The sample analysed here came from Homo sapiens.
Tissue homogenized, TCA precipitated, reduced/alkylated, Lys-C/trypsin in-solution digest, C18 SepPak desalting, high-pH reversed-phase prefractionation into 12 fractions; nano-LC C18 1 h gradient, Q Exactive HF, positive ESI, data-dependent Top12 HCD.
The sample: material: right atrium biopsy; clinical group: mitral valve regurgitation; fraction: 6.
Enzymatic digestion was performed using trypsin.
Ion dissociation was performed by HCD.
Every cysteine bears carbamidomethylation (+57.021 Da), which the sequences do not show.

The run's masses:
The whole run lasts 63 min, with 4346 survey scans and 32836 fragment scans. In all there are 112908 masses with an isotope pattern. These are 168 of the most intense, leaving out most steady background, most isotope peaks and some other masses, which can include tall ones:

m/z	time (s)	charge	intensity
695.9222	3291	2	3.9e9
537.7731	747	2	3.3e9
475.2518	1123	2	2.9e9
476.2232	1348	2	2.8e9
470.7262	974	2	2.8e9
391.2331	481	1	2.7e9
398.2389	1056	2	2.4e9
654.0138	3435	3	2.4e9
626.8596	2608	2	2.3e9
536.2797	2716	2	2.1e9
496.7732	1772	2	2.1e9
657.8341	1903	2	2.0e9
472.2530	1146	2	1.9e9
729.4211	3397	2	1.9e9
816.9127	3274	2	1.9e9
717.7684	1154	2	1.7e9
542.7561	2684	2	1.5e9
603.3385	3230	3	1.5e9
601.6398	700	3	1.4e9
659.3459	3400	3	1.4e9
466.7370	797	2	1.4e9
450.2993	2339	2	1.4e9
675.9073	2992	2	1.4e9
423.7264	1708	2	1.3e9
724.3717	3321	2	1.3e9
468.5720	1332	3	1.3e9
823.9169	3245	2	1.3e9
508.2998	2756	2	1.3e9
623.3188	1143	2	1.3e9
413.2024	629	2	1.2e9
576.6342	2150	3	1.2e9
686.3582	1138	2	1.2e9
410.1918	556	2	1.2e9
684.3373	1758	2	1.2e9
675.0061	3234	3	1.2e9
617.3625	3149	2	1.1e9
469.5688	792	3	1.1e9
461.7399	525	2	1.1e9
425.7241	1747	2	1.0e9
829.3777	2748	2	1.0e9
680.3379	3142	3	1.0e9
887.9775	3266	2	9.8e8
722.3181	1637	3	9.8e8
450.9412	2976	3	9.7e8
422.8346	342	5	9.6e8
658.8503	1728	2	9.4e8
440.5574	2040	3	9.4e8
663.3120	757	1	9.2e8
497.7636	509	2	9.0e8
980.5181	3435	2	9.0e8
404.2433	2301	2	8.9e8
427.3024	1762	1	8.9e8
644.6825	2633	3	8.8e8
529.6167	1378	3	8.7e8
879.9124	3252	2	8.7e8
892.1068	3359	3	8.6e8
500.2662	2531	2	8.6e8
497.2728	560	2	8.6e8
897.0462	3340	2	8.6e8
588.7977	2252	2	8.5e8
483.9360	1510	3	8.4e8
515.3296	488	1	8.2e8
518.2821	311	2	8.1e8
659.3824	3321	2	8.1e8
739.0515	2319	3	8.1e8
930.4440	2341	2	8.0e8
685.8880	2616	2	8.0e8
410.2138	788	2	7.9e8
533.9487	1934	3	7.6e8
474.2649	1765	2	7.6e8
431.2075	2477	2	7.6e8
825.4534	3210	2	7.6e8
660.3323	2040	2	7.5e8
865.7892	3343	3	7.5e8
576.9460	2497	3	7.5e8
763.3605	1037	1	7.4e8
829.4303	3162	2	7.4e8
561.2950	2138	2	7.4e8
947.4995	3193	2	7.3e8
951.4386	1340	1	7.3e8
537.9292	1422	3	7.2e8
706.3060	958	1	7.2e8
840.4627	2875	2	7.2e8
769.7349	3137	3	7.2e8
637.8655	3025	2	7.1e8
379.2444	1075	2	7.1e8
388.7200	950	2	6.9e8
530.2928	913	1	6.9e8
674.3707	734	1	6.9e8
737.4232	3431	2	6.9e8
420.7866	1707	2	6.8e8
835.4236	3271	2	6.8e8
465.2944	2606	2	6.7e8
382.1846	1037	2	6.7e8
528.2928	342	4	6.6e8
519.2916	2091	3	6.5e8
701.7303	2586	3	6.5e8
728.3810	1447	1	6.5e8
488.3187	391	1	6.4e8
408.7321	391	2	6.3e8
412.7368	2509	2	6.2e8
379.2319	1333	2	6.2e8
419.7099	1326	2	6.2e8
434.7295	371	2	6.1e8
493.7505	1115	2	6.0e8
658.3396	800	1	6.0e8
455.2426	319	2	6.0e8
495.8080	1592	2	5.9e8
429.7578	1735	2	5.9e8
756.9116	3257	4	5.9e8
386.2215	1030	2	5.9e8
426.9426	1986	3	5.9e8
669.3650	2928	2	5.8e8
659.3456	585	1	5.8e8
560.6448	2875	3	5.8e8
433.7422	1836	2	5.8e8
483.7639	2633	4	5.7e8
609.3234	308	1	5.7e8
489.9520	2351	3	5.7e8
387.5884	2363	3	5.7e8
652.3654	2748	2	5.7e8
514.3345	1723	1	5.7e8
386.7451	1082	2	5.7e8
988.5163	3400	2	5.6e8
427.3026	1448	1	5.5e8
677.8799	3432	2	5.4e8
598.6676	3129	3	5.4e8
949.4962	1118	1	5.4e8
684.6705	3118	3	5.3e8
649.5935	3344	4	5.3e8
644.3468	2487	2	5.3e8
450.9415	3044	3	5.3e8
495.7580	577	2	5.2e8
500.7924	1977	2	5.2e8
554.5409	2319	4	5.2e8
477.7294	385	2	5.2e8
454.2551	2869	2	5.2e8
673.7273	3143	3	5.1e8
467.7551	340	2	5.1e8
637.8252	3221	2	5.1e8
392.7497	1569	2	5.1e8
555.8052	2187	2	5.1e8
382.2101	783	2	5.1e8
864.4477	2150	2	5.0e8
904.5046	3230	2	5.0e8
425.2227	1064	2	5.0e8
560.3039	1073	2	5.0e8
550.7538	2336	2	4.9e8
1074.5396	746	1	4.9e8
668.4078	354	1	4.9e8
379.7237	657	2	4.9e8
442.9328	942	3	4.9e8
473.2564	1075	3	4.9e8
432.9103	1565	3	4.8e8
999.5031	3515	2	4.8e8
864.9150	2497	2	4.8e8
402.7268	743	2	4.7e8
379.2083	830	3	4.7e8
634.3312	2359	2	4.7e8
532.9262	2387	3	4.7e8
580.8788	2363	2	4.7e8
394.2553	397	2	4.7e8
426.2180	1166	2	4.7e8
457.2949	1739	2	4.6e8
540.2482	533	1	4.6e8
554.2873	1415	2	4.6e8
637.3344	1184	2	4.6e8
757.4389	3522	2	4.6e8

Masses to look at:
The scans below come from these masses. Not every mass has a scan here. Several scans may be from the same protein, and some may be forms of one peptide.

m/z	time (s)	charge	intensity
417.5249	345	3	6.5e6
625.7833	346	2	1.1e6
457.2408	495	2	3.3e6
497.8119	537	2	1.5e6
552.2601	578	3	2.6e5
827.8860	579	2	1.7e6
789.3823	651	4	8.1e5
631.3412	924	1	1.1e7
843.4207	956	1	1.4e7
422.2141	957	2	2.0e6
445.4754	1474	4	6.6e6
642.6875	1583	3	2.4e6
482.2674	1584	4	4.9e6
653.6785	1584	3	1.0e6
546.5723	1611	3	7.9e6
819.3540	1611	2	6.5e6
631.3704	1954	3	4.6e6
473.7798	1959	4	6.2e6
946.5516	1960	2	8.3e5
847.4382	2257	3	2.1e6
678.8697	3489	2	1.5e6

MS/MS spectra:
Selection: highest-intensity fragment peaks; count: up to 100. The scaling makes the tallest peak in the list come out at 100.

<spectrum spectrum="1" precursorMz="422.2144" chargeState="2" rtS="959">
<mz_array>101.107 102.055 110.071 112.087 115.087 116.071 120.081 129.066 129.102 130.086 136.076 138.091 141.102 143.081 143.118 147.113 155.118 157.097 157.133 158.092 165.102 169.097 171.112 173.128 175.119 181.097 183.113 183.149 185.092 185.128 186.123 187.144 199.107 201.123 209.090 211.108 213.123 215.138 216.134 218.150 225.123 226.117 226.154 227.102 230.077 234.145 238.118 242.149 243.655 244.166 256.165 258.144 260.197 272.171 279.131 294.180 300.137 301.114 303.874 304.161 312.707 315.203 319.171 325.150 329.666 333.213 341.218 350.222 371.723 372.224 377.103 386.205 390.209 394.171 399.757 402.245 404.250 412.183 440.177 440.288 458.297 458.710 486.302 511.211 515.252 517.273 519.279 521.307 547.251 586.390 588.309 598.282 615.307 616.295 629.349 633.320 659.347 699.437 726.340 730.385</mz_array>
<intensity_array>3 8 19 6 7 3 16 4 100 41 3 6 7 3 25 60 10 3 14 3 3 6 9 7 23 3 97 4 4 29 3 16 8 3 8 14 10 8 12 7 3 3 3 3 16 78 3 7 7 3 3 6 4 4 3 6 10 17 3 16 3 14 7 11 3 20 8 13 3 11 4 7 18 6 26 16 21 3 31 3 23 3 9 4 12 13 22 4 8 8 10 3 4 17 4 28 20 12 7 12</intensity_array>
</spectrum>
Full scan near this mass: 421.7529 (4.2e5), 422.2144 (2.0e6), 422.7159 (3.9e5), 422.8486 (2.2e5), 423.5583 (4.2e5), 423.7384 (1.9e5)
Fragment matches: 147.113 y1 +K; 234.145 y2 +S; 333.213 y3 +V; 404.250 y4 +A; 519.279 y5 +D; 633.320 y6 +N; 211.108 b2 +[-17.0265]-QV; 325.150 b3 +N; 440.177 b4 +D; 511.211 b5 +A; 129.102 y1-H2O; 130.086 y1-NH3; 216.134 y2-H2O; 315.203 y3-H2O; 615.307 y6-H2O; 616.295 y6-NH3; 183.113 a2; 412.183 a4; 258.144 internal AVS; 301.114 internal NDA; 101.107 immonium K
Peptide call: [-17.0265]-QVNDAVSK - secure, 99%

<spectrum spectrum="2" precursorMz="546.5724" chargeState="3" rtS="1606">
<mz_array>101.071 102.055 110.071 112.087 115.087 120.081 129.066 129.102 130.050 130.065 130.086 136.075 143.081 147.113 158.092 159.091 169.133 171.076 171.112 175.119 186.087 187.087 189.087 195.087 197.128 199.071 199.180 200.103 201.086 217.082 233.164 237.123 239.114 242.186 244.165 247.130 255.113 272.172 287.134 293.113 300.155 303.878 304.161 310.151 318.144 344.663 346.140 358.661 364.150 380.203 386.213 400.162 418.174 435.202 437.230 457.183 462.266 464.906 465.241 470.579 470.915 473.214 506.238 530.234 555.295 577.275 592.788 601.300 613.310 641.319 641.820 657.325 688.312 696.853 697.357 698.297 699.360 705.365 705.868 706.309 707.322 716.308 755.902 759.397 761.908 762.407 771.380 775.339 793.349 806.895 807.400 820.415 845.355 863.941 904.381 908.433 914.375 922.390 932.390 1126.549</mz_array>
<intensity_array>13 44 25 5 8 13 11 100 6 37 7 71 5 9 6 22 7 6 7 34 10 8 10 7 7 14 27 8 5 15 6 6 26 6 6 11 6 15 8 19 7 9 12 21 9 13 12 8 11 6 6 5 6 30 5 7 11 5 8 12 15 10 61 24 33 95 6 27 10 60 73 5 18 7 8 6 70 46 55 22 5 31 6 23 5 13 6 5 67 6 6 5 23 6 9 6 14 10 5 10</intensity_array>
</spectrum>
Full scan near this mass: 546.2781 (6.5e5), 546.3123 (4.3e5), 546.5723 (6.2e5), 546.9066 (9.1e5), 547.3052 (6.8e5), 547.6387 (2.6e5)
Fragment matches: 175.119 y1 +R; 304.161 y2 +E; 435.202 y3 +M; 506.238 y4 +A; 577.275 y5 +A; 793.349 y7 +SE; 922.390 y8 +E; 239.114 b2 +TH; 310.151 b3 +A; 473.214 b4 +Y; 530.234 b5 +G; 716.308 b6 +W; 358.661 b6++; 845.355 b7 +E; 932.390 b8 +S; 158.092 y1-NH3; 287.134 y2-NH3; 418.174 y3-NH3; 688.312 y6-H2O; 775.339 y7-H2O; 904.381 y8-H2O; 698.297 b6-H2O; 914.375 b8-H2O; 102.055 immonium E; 110.071 immonium H; 112.087 immonium R-NH3; 136.075 immonium Y; 159.091 immonium W
Peptide call: THAYGWESEAAMER - secure, 99%

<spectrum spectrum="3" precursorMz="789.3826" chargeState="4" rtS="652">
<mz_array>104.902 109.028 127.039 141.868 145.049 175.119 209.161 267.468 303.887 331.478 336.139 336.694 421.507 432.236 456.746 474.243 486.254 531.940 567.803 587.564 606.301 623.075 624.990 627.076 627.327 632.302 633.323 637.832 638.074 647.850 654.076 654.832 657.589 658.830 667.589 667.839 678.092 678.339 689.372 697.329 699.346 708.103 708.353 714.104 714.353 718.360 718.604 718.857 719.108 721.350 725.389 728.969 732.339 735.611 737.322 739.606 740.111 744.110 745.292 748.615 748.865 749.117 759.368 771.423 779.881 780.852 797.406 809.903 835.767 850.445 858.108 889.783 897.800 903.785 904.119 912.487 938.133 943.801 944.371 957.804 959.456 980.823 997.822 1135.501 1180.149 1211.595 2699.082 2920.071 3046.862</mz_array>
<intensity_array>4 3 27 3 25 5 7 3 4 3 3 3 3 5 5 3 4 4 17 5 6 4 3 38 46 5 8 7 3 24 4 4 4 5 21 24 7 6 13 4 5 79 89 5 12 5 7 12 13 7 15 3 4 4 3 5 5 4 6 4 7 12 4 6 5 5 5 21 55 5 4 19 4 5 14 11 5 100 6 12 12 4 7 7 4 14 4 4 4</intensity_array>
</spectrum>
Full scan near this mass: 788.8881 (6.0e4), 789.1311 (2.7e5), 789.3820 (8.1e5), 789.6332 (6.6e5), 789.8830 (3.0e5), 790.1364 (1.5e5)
Fragment matches: nothing assigned
Peptide call: none found

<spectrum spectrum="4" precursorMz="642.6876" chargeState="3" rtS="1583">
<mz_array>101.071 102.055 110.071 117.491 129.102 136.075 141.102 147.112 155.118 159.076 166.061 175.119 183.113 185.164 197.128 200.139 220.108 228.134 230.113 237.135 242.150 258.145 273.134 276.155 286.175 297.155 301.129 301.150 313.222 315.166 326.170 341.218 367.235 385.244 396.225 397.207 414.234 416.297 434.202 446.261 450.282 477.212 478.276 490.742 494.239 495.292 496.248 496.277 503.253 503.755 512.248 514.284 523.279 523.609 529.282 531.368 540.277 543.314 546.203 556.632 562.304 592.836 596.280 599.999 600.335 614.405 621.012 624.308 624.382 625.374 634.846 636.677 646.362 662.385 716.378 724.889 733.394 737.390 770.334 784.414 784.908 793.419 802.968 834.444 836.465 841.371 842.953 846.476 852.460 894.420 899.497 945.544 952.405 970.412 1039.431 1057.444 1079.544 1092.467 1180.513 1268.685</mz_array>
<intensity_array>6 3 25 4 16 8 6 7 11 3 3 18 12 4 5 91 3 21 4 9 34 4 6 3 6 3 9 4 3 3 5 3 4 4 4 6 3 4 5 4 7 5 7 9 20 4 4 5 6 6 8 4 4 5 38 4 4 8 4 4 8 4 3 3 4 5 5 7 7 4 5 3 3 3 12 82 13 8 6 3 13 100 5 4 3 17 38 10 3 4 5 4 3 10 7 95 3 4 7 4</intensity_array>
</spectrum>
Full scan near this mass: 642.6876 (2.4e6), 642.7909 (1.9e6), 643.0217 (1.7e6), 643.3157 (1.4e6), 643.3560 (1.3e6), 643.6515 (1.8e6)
Fragment matches: 175.119 y1 +R; 592.836 y9++; 724.889 y11++ +YT; 793.419 y12++ +H; 842.953 y13++ +V; 562.304 y13+++; 899.497 y14++ +I; 599.999 y14+++; 242.150 b3 +GAI; 341.218 b4 +V; 478.276 b5 +H; 1268.685 y10-NH3; 634.846 y10-NH3++; 716.378 y11-NH3++; 784.414 y12-H2O++; 784.908 y12-NH3++; 834.444 y13-NH3++; 101.071 a2; 313.222 a4; 450.282 a5; 636.677 precursor-H2O+++; 110.071 immonium H; 136.075 immonium Y; 600.335 y14+++ M+1
Peptide call: GAIVHYTILNNHVYRR - probable, 90%

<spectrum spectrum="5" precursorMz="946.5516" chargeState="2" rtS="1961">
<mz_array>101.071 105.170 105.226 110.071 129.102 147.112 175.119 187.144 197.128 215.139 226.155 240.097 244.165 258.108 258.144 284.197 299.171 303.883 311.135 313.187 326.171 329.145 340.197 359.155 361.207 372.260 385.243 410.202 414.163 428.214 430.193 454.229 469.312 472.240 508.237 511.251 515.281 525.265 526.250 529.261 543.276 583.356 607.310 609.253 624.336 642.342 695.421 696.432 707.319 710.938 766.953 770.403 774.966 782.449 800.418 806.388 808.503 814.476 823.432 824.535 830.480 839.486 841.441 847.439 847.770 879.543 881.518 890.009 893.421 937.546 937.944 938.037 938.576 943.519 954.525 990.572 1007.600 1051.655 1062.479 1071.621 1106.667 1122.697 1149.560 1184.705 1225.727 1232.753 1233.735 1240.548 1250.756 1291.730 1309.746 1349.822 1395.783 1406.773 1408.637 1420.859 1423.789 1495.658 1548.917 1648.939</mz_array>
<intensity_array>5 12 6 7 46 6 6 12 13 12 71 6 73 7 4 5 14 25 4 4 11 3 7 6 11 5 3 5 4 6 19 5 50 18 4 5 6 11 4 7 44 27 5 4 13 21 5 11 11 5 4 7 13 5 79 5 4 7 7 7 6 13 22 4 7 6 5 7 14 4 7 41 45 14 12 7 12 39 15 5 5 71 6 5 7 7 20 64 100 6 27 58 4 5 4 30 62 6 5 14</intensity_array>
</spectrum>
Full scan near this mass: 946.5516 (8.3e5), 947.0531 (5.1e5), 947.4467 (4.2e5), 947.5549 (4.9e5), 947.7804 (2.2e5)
Fragment matches: 147.112 y1 +K; 244.165 y2 +P; 372.260 y3 +K; 469.312 y4 +P; 583.356 y5 +N; 824.535 y7 +KL; 938.576 y8 +N; 1051.655 y9 +I; 1122.697 y10 +A; 1250.756 y11 +Q; 1349.822 y12 +V; 1420.859 y13 +A; 710.938 y13++; 1548.917 y14 +Q; 774.966 y14++; 839.486 y15++ +E; 890.009 y16++ +T; 215.139 b2 +LT; 472.240 b4 +EQ; 543.276 b5 +A; 642.342 b6 +V; 770.403 b7 +Q; 841.441 b8 +A; 954.525 b9 +I; 1309.746 b12 +NKL; 1423.789 b13 +N; 1648.939 b15 +PK; 129.102 y1-H2O; 226.155 y2-H2O; 1233.735 y11-NH3; 830.480 y15-H2O++; 197.128 b2-H2O; 326.171 b3-H2O; 454.229 b4-H2O; 525.265 b5-H2O; 526.250 b5-NH3; 624.336 b6-H2O; 823.432 b8-H2O; 1291.730 b12-H2O; 1406.773 b13-NH3; 187.144 a2; 515.281 a5; 937.546 precursor-H2O++; 938.037 precursor-NH3++; 240.097 internal EQ-H2O; 258.108 internal EQ; 299.171 internal QAV; 311.135 internal EQA-H2O; 313.187 internal QAI; 329.145 internal EQA; 340.197 internal NPK; 359.155 internal TEQ; 428.214 internal EQAV; 430.193 internal TEQA; 101.071 immonium Q
Peptide call: LTEQAVQAINKLNPKPK - secure, 99%

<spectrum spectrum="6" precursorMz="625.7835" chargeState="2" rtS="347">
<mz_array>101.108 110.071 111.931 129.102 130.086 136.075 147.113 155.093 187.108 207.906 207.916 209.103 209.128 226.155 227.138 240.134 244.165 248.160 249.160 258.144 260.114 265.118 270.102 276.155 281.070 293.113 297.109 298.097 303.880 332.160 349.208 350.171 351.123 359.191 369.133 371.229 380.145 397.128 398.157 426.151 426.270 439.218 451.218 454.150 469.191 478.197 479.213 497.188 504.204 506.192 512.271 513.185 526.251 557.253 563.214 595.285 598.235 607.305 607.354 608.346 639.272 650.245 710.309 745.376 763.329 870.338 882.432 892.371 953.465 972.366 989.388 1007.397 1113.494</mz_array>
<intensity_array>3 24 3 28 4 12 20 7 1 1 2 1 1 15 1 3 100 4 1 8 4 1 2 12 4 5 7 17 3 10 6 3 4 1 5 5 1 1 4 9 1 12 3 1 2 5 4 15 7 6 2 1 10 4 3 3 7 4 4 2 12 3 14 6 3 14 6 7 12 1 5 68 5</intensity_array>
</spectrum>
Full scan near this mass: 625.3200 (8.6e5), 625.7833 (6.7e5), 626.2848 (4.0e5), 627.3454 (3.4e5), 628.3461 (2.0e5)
Fragment matches: 147.113 y1 +K; 244.165 y2 +P; 359.191 y3 +D; 745.376 y7; 882.432 y8 +H; 953.465 y9 +A; 1113.494 y10 +C; 557.253 y10++; 298.097 b2 +HC; 369.133 b3 +A; 506.192 b4 +H; 563.214 b5 +G; 650.245 b6 +S; 763.329 b7 +L; 892.371 b8 +E; 1007.397 b9 +D; 504.204 b9++; 129.102 y1-H2O; 130.086 y1-NH3; 226.155 y2-H2O; 227.138 y2-NH3; 351.123 b3-H2O; 989.388 b9-H2O; 270.102 a2; 478.197 a4; 209.103 internal AH; 240.134 internal GSL-H2O; 258.144 internal GSL; 101.108 immonium K; 110.071 immonium H
Peptide call: HCAHGSLEDPK - secure, 99%

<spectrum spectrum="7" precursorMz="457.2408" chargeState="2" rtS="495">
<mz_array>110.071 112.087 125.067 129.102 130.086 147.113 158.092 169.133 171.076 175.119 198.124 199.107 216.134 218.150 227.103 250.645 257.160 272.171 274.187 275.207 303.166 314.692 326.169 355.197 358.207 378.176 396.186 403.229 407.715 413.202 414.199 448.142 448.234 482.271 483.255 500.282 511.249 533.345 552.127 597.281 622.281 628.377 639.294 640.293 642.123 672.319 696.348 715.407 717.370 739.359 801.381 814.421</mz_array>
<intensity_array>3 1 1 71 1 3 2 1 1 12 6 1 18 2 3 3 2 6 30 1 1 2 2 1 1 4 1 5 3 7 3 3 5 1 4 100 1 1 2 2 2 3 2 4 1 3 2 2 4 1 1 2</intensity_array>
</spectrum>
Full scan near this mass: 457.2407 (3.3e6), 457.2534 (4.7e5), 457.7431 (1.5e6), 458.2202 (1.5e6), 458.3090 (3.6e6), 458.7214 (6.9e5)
Fragment matches: 175.119 y1 +R; 274.187 y2 +V; 403.229 y3 +E; 500.282 y4 +P; 250.645 y4++; 628.377 y5 +K; 314.692 y5++; 715.407 y6 +S; 358.207 y6++; 414.199 b4; 511.249 b5 +P; 640.293 b6 +E; 739.359 b7 +V; 158.092 y1-NH3; 257.160 y2-NH3; 482.271 y4-H2O; 483.255 y4-NH3; 396.186 b4-H2O; 622.281 b6-H2O; 171.076 a2; 448.234 precursor-H2O++; 198.124 internal SK-H2O; 199.107 internal PE-CO; 216.134 internal SK; 227.103 internal PE; 303.166 internal SSK; 326.169 internal PEV; 355.197 internal KPE; 112.087 immonium R-NH3
Peptide call: [-17.0265]-QSSKPEVR - secure, 99%

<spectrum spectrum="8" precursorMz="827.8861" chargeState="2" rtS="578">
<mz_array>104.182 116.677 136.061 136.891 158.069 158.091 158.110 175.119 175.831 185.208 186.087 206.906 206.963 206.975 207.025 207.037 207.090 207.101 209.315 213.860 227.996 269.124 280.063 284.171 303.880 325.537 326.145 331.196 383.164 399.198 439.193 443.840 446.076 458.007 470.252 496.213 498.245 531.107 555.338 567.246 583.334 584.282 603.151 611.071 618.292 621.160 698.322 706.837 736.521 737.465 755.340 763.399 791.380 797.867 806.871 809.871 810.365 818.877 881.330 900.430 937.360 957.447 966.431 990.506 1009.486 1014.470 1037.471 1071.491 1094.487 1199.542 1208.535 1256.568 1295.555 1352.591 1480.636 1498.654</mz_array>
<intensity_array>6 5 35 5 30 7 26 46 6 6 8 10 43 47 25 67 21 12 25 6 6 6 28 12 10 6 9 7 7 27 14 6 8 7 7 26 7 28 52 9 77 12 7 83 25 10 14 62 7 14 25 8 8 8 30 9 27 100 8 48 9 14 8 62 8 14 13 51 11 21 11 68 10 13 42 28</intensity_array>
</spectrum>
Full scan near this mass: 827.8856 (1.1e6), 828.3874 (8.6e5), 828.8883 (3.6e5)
Fragment matches: 175.119 y1 +R; 618.292 y7; 900.430 y11; 957.447 y12 +G; 1014.470 y13 +G; 1071.491 y14 +G; 1199.542 y16 +GA; 1256.568 y17 +G; 706.837 y18++ +R; 399.198 b3 +[+42.0106]-AER; 584.282 b6 +GGA; 698.322 b8 +GG; 755.340 b9 +G; 966.431 b12 +PGG; 1037.471 b13 +A; 1094.487 b14 +G; 1208.535 b16 +GG; 1295.555 b17 +S; 1352.591 b18 +G; 1480.636 b19 +Q; 158.091 y1-NH3; 439.193 b4-NH3; 496.213 b5-NH3; 567.246 b6-NH3; 818.877 precursor-H2O++; 186.087 internal GQ; 269.124 internal GGGP
Peptide call: [+42.0106]-AERGGAGGGPGGAGGGSGQR - secure, 99%

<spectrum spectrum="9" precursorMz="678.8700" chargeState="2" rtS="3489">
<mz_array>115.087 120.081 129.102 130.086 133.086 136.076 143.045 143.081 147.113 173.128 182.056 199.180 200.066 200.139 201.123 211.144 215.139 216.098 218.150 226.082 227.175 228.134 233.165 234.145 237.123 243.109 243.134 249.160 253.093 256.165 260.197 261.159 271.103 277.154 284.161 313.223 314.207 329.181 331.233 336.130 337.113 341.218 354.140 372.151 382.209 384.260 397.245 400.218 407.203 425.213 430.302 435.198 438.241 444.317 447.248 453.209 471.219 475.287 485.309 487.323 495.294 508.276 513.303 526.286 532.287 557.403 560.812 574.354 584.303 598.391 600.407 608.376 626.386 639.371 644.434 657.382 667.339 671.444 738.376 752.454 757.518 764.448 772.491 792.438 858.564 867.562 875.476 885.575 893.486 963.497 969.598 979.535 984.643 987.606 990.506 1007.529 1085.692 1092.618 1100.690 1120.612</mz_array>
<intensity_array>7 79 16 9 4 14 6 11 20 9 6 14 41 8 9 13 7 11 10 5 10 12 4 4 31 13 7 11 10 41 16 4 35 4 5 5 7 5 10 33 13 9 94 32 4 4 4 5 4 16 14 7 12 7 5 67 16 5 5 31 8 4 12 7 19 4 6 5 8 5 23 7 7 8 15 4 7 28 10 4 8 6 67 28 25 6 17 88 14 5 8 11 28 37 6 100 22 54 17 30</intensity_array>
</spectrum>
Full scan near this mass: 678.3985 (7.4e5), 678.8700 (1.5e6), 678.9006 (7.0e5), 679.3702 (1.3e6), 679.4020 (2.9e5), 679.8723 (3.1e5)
Fragment matches: 237.123 y2 +FA; 532.287 b4; 792.438 b6 +FI; 893.486 b7 +T; 447.248 b7++; 1007.529 b8 +N; 1120.612 b9 +I; 560.812 b9++; 875.476 b7-H2O; 438.241 b7-H2O++; 990.506 b8-NH3; 764.448 a6; 979.535 a8; 1092.618 a9; 329.181 internal ITN; 120.081 immonium F
Peptide call: RFLDFITNIFA - uncertain, 60%
Likely also present: AALLETLSLLLAK, charge 2, m/z 678.43; its peaks: 143.081 b2; 147.113 y1; 218.150 y2; 256.165 b3; 331.233 y3; 444.317 y4; 557.403 y5; 644.434 y6; 757.518 y7; 858.564 y8; 987.606 y9; 1100.690 y10

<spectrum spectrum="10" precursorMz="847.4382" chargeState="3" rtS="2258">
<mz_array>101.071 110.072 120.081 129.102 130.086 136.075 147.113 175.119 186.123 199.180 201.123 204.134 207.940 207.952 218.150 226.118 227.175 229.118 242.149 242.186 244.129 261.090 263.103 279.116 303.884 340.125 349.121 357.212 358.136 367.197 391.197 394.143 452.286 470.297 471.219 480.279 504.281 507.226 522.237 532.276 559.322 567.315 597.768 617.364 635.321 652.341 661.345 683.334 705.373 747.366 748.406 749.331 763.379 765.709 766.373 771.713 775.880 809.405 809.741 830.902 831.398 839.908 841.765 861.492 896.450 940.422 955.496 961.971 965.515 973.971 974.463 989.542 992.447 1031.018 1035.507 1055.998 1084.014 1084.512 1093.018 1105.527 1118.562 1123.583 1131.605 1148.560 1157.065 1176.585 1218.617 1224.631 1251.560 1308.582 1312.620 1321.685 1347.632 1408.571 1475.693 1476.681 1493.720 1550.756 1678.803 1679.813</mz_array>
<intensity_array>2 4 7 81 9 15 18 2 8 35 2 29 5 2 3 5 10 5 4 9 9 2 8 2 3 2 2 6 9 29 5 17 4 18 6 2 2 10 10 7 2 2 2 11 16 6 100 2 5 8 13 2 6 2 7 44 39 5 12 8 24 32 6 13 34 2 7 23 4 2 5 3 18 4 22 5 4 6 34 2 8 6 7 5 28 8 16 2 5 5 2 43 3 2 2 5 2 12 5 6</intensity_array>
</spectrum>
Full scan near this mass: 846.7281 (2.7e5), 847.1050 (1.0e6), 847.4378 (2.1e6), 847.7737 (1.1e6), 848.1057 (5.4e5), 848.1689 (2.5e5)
Fragment matches: 147.113 y1 +K; 204.134 y2 +G; 367.197 y3 +Y; 480.279 y4 +I; 567.315 y5 +S; 965.515 y10; 1123.583 y12 +GT; 1224.631 y13 +T; 1321.685 y14 +P; 661.345 y14++; 1493.720 y16 +GD; 747.366 y16++; 1550.756 y17 +G; 775.880 y17++; 1678.803 y18 +Q; 839.908 y18++; 896.450 y19++ +I; 961.971 y20++ +M; 1035.507 y21++ +F; 1093.018 y22++ +D; 1157.065 y23++ +K; 771.713 y23+++; 809.405 y24+++ +I; 227.175 b2 +II; 470.297 b4 +KD; 617.364 b5 +F; 748.406 b6 +M; 861.492 b7 +I; 989.542 b8 +Q; 1218.617 b11 +GGD; 129.102 y1-H2O; 130.086 y1-NH3; 186.123 y2-H2O; 652.341 y14-H2O++; 830.902 y18-H2O++; 831.398 y18-NH3++; 1084.014 y22-H2O++; 1084.512 y22-NH3++; 1148.560 y23-NH3++; 452.286 b4-H2O; 199.180 a2; 201.123 internal SI; 242.149 internal IQ; 242.186 internal IK; 244.129 internal KD; 263.103 internal DF; 279.116 internal FM; 357.212 internal IKD; 358.136 internal QGGD; 391.197 internal KDF; 394.143 internal DFM; 504.281 internal IKDF; 507.226 internal DFMI; 522.237 internal KDFM; 101.071 immonium Q; 120.081 immonium F; 136.075 immonium Y; 809.741 y24+++ M+1; 1679.813 y18 M+1
Peptide call: IIKDFMIQGGDPTGTGRGGASIYGK as its M+1 isotope - secure, 99%

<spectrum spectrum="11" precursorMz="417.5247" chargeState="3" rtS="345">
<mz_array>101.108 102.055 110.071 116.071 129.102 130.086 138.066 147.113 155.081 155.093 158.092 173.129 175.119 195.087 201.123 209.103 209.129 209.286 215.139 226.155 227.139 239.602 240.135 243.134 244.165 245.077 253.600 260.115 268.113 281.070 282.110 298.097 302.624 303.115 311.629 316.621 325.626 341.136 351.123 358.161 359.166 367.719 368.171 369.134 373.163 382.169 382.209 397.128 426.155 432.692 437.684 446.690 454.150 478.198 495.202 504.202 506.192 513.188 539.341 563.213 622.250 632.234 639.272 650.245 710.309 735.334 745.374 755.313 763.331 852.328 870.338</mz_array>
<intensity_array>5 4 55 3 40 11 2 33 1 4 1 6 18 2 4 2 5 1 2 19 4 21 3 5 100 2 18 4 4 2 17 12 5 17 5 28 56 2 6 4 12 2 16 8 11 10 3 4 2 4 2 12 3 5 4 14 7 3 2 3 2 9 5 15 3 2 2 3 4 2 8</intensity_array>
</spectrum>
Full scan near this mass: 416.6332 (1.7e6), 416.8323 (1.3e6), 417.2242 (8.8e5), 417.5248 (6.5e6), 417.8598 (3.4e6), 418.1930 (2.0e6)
The same neutral mass as scan 6, in a different charge state and at about the same time. Shared peaks include that scan's b4, b5, b6, b7, b9++, y1, y2 and y7.
Fragment matches: 147.113 y1 +K; 244.165 y2 +P; 745.374 y7; 298.097 b2 +HC; 369.134 b3 +A; 506.192 b4 +H; 253.600 b4++; 563.213 b5 +G; 282.110 b5++; 650.245 b6 +S; 325.626 b6++; 763.331 b7 +L; 382.169 b7++; 446.690 b8++ +E; 504.202 b9++ +D; 129.102 y1-H2O; 130.086 y1-NH3; 226.155 y2-H2O; 227.139 y2-NH3; 351.123 b3-H2O; 632.234 b6-H2O; 316.621 b6-H2O++; 373.163 b7-H2O++; 437.684 b8-H2O++; 495.202 b9-H2O++; 341.136 a3; 478.198 a4; 622.250 a6; 735.334 a7; 173.129 internal SL-CO; 195.087 internal HG; 201.123 internal SL; 209.103 internal AH; 215.139 internal LE-CO; 243.134 internal LE; 245.077 internal ED; 358.161 internal LED; 426.155 internal CAHG; 101.108 immonium K; 102.055 immonium E; 110.071 immonium H
Peptide call: HCAHGSLEDPK - secure, 99%

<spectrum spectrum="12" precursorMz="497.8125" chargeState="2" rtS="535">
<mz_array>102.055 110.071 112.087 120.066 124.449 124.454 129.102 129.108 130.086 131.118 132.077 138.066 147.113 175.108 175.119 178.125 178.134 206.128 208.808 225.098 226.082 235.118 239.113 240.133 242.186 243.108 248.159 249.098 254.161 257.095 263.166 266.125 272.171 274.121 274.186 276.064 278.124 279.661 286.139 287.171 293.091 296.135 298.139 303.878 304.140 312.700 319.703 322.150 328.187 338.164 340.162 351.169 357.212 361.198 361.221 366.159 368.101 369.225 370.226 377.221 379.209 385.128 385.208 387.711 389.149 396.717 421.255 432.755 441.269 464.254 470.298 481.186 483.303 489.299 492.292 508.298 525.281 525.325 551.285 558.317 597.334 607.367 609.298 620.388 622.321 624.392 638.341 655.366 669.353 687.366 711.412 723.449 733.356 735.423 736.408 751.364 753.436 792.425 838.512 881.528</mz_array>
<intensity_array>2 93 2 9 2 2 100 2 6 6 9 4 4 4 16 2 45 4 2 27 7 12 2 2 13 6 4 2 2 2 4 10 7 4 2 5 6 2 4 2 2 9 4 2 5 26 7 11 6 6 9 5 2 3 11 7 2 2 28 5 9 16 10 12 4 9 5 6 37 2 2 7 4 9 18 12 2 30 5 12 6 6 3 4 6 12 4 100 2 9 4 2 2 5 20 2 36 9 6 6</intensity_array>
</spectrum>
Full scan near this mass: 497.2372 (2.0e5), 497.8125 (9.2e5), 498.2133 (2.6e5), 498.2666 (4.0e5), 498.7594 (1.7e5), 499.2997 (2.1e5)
Fragment matches: 175.119 y1 +R; 272.171 y2 +P; 525.325 y4 +PR; 263.166 y4++; 624.392 y5 +V; 312.700 y5++; 753.436 y6 +E; 377.221 y6++; 881.528 y7 +K; 441.269 y7++; 242.186 b2 +IK; 470.298 b4 +EV; 723.449 b6 +PR; 254.161 y2-H2O; 508.298 y4-NH3; 607.367 y5-NH3; 735.423 y6-H2O; 736.408 y6-NH3; 432.755 y7-NH3++; 489.299 precursor-NH3++; 357.212 internal KEV; 102.055 immonium E; 112.087 immonium R-NH3
Peptide call: IKEVPRPR - secure, 99%
Likely also present: TTHPHFVR, charge 2, m/z 497.76; its peaks: 274.186 y2; 340.162 b3; 421.255 y3; 558.317 y4; 655.366 y5; 792.425 y6

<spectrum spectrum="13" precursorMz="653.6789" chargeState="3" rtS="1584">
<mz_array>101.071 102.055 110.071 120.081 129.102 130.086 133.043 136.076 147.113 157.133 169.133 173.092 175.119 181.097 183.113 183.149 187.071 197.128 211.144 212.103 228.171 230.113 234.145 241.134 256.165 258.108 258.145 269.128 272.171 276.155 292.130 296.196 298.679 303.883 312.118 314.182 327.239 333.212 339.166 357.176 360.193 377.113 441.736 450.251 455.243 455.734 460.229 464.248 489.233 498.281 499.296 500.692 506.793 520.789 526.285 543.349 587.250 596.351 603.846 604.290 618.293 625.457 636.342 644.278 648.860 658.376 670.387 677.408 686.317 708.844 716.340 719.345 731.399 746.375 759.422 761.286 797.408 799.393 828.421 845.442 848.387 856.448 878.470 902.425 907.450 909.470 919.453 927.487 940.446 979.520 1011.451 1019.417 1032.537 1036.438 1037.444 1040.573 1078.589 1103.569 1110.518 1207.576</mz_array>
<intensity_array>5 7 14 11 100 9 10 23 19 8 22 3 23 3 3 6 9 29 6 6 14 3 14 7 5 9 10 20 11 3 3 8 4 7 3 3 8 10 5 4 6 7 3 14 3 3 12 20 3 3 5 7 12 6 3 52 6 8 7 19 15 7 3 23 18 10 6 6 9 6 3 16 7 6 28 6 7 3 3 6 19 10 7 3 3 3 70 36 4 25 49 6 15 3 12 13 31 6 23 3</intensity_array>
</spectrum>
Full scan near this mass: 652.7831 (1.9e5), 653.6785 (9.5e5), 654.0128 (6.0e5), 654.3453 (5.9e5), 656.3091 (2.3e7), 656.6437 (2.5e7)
Fragment matches: 147.113 y1 +K; 234.145 y2 +S; 333.212 y3 +V; 543.349 y5 +PL; 658.376 y6 +D; 759.422 y7 +T; 919.453 y8 +C; 460.229 y8++; 1032.537 y9 +I; 1103.569 y10 +A; 314.182 b3 +KNA; 670.387 b6 +KEV; 856.448 b8 +GE; 927.487 b9 +A; 464.248 b9++; 1040.573 b10 +I; 520.789 b10++; 708.844 b13++ +CTD; 129.102 y1-H2O; 130.086 y1-NH3; 902.425 y8-NH3; 907.450 y17-NH3++; 909.470 b9-H2O; 455.243 b9-H2O++; 455.734 b9-NH3++; 258.108 internal GEA; 357.176 internal VGEA; 377.113 internal CTD; 102.055 immonium E; 133.043 immonium C(cam)
Peptide call: KNAKEVGEAICTDPLVSK - secure, 99%

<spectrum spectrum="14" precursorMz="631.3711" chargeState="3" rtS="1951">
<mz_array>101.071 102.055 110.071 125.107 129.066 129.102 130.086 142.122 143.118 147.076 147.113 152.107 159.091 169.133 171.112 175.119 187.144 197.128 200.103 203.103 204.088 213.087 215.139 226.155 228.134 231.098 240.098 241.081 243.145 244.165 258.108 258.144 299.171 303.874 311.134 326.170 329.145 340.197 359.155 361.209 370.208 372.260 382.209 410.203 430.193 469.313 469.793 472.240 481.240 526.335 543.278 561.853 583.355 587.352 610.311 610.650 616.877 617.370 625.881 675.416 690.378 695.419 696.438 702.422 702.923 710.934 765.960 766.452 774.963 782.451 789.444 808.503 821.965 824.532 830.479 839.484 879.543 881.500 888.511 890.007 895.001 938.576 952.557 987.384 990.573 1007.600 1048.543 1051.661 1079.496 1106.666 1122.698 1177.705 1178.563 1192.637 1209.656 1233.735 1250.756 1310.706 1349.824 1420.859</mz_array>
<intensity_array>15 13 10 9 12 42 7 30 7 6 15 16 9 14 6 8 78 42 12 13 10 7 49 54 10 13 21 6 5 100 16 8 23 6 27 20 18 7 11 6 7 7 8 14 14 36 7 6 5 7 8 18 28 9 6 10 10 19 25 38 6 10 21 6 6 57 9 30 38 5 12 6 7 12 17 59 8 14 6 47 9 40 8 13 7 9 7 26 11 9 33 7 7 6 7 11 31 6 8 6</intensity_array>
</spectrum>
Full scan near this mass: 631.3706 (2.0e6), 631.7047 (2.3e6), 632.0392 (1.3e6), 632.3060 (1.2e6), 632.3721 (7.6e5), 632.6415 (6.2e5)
The same neutral mass as scan 5, in a different charge state and at about the same time. Recurring here: scan 5's y10, y11, y12, y13, y13++, y14++, y15++ and y16++.
Fragment matches: 147.113 y1 +K; 244.165 y2 +P; 372.260 y3 +K; 469.313 y4 +P; 583.355 y5 +N; 696.438 y6 +L; 824.532 y7 +K; 938.576 y8 +N; 469.793 y8++; 1051.661 y9 +I; 526.335 y9++; 1122.698 y10 +A; 561.853 y10++; 1250.756 y11 +Q; 625.881 y11++; 1349.824 y12 +V; 675.416 y12++; 1420.859 y13 +A; 710.934 y13++; 774.963 y14++ +Q; 839.484 y15++ +E; 890.007 y16++ +T; 215.139 b2 +LT; 472.240 b4 +EQ; 543.278 b5 +A; 129.102 y1-H2O; 130.086 y1-NH3; 226.155 y2-H2O; 1233.735 y11-NH3; 617.370 y11-NH3++; 702.422 y13-NH3++; 766.452 y14-NH3++; 830.479 y15-H2O++; 881.500 y16-NH3++; 197.128 b2-H2O; 326.170 b3-H2O; 187.144 a2; 143.118 internal AV-CO; 171.112 internal AV; 200.103 internal QA; 203.103 internal TE-CO; 213.087 internal TE-H2O; 228.134 internal VQ; 231.098 internal TE; 240.098 internal EQ-H2O; 243.145 internal NK; 258.108 internal EQ; 299.171 internal QAV; 311.134 internal EQA-H2O; 329.145 internal EQA; 340.197 internal NPK; 359.155 internal TEQ; 370.208 internal AVQA; 430.193 internal TEQA; 101.071 immonium Q; 102.055 immonium E; 702.923 y13-NH3++ M+1
Peptide call: LTEQAVQAINKLNPKPK - secure, 99%

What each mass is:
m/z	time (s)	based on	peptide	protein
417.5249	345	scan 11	HCAHGSLEDPK	UBAC1
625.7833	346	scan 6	HCAHGSLEDPK	UBAC1
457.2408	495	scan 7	[-17.0265]-QSSKPEVR	POGLUT3
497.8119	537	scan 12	IKEVPRPR	FDXR
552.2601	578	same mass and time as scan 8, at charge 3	[+42.0106]-AERGGAGGGPGGAGGGSGQR	PACS1
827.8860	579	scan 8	[+42.0106]-AERGGAGGGPGGAGGGSGQR	PACS1
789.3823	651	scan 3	unknown	-
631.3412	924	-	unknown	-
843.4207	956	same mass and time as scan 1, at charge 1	[-17.0265]-QVNDAVSK	ALDH5A1
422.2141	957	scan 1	[-17.0265]-QVNDAVSK	ALDH5A1
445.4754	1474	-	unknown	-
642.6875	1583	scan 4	GAIVHYTILNNHVYRR	POGLUT3
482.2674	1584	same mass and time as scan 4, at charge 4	GAIVHYTILNNHVYRR	POGLUT3
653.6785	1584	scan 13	KNAKEVGEAICTDPLVSK	ALDH5A1
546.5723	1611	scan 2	THAYGWESEAAMER	NFS1
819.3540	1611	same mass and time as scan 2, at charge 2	THAYGWESEAAMER	NFS1
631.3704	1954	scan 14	LTEQAVQAINKLNPKPK	CPPED1
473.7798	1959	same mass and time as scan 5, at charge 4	LTEQAVQAINKLNPKPK	CPPED1
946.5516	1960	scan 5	LTEQAVQAINKLNPKPK	CPPED1
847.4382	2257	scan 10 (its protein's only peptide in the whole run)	IIKDFMIQGGDPTGTGRGGASIYGK as its M+1 isotope	PPIL1 (rests on one peptide)
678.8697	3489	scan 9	RFLDFITNIFA (uncertain)	PIP4K2C, if the peptide is right

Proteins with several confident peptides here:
- Scans 1 and 13: 2 peptides of Succinate-semialdehyde dehydrogenase, mitochondrial (ALDH5A1, P51649). These scans cover residues 262-279 and 395-402 of its 535 residues.
- Scans 4 and 7: 2 peptides of Protein O-glucosyltransferase 3 (POGLUT3, Q7Z4H8). These scans cover residues 191-206 and 472-479 of its 507 residues.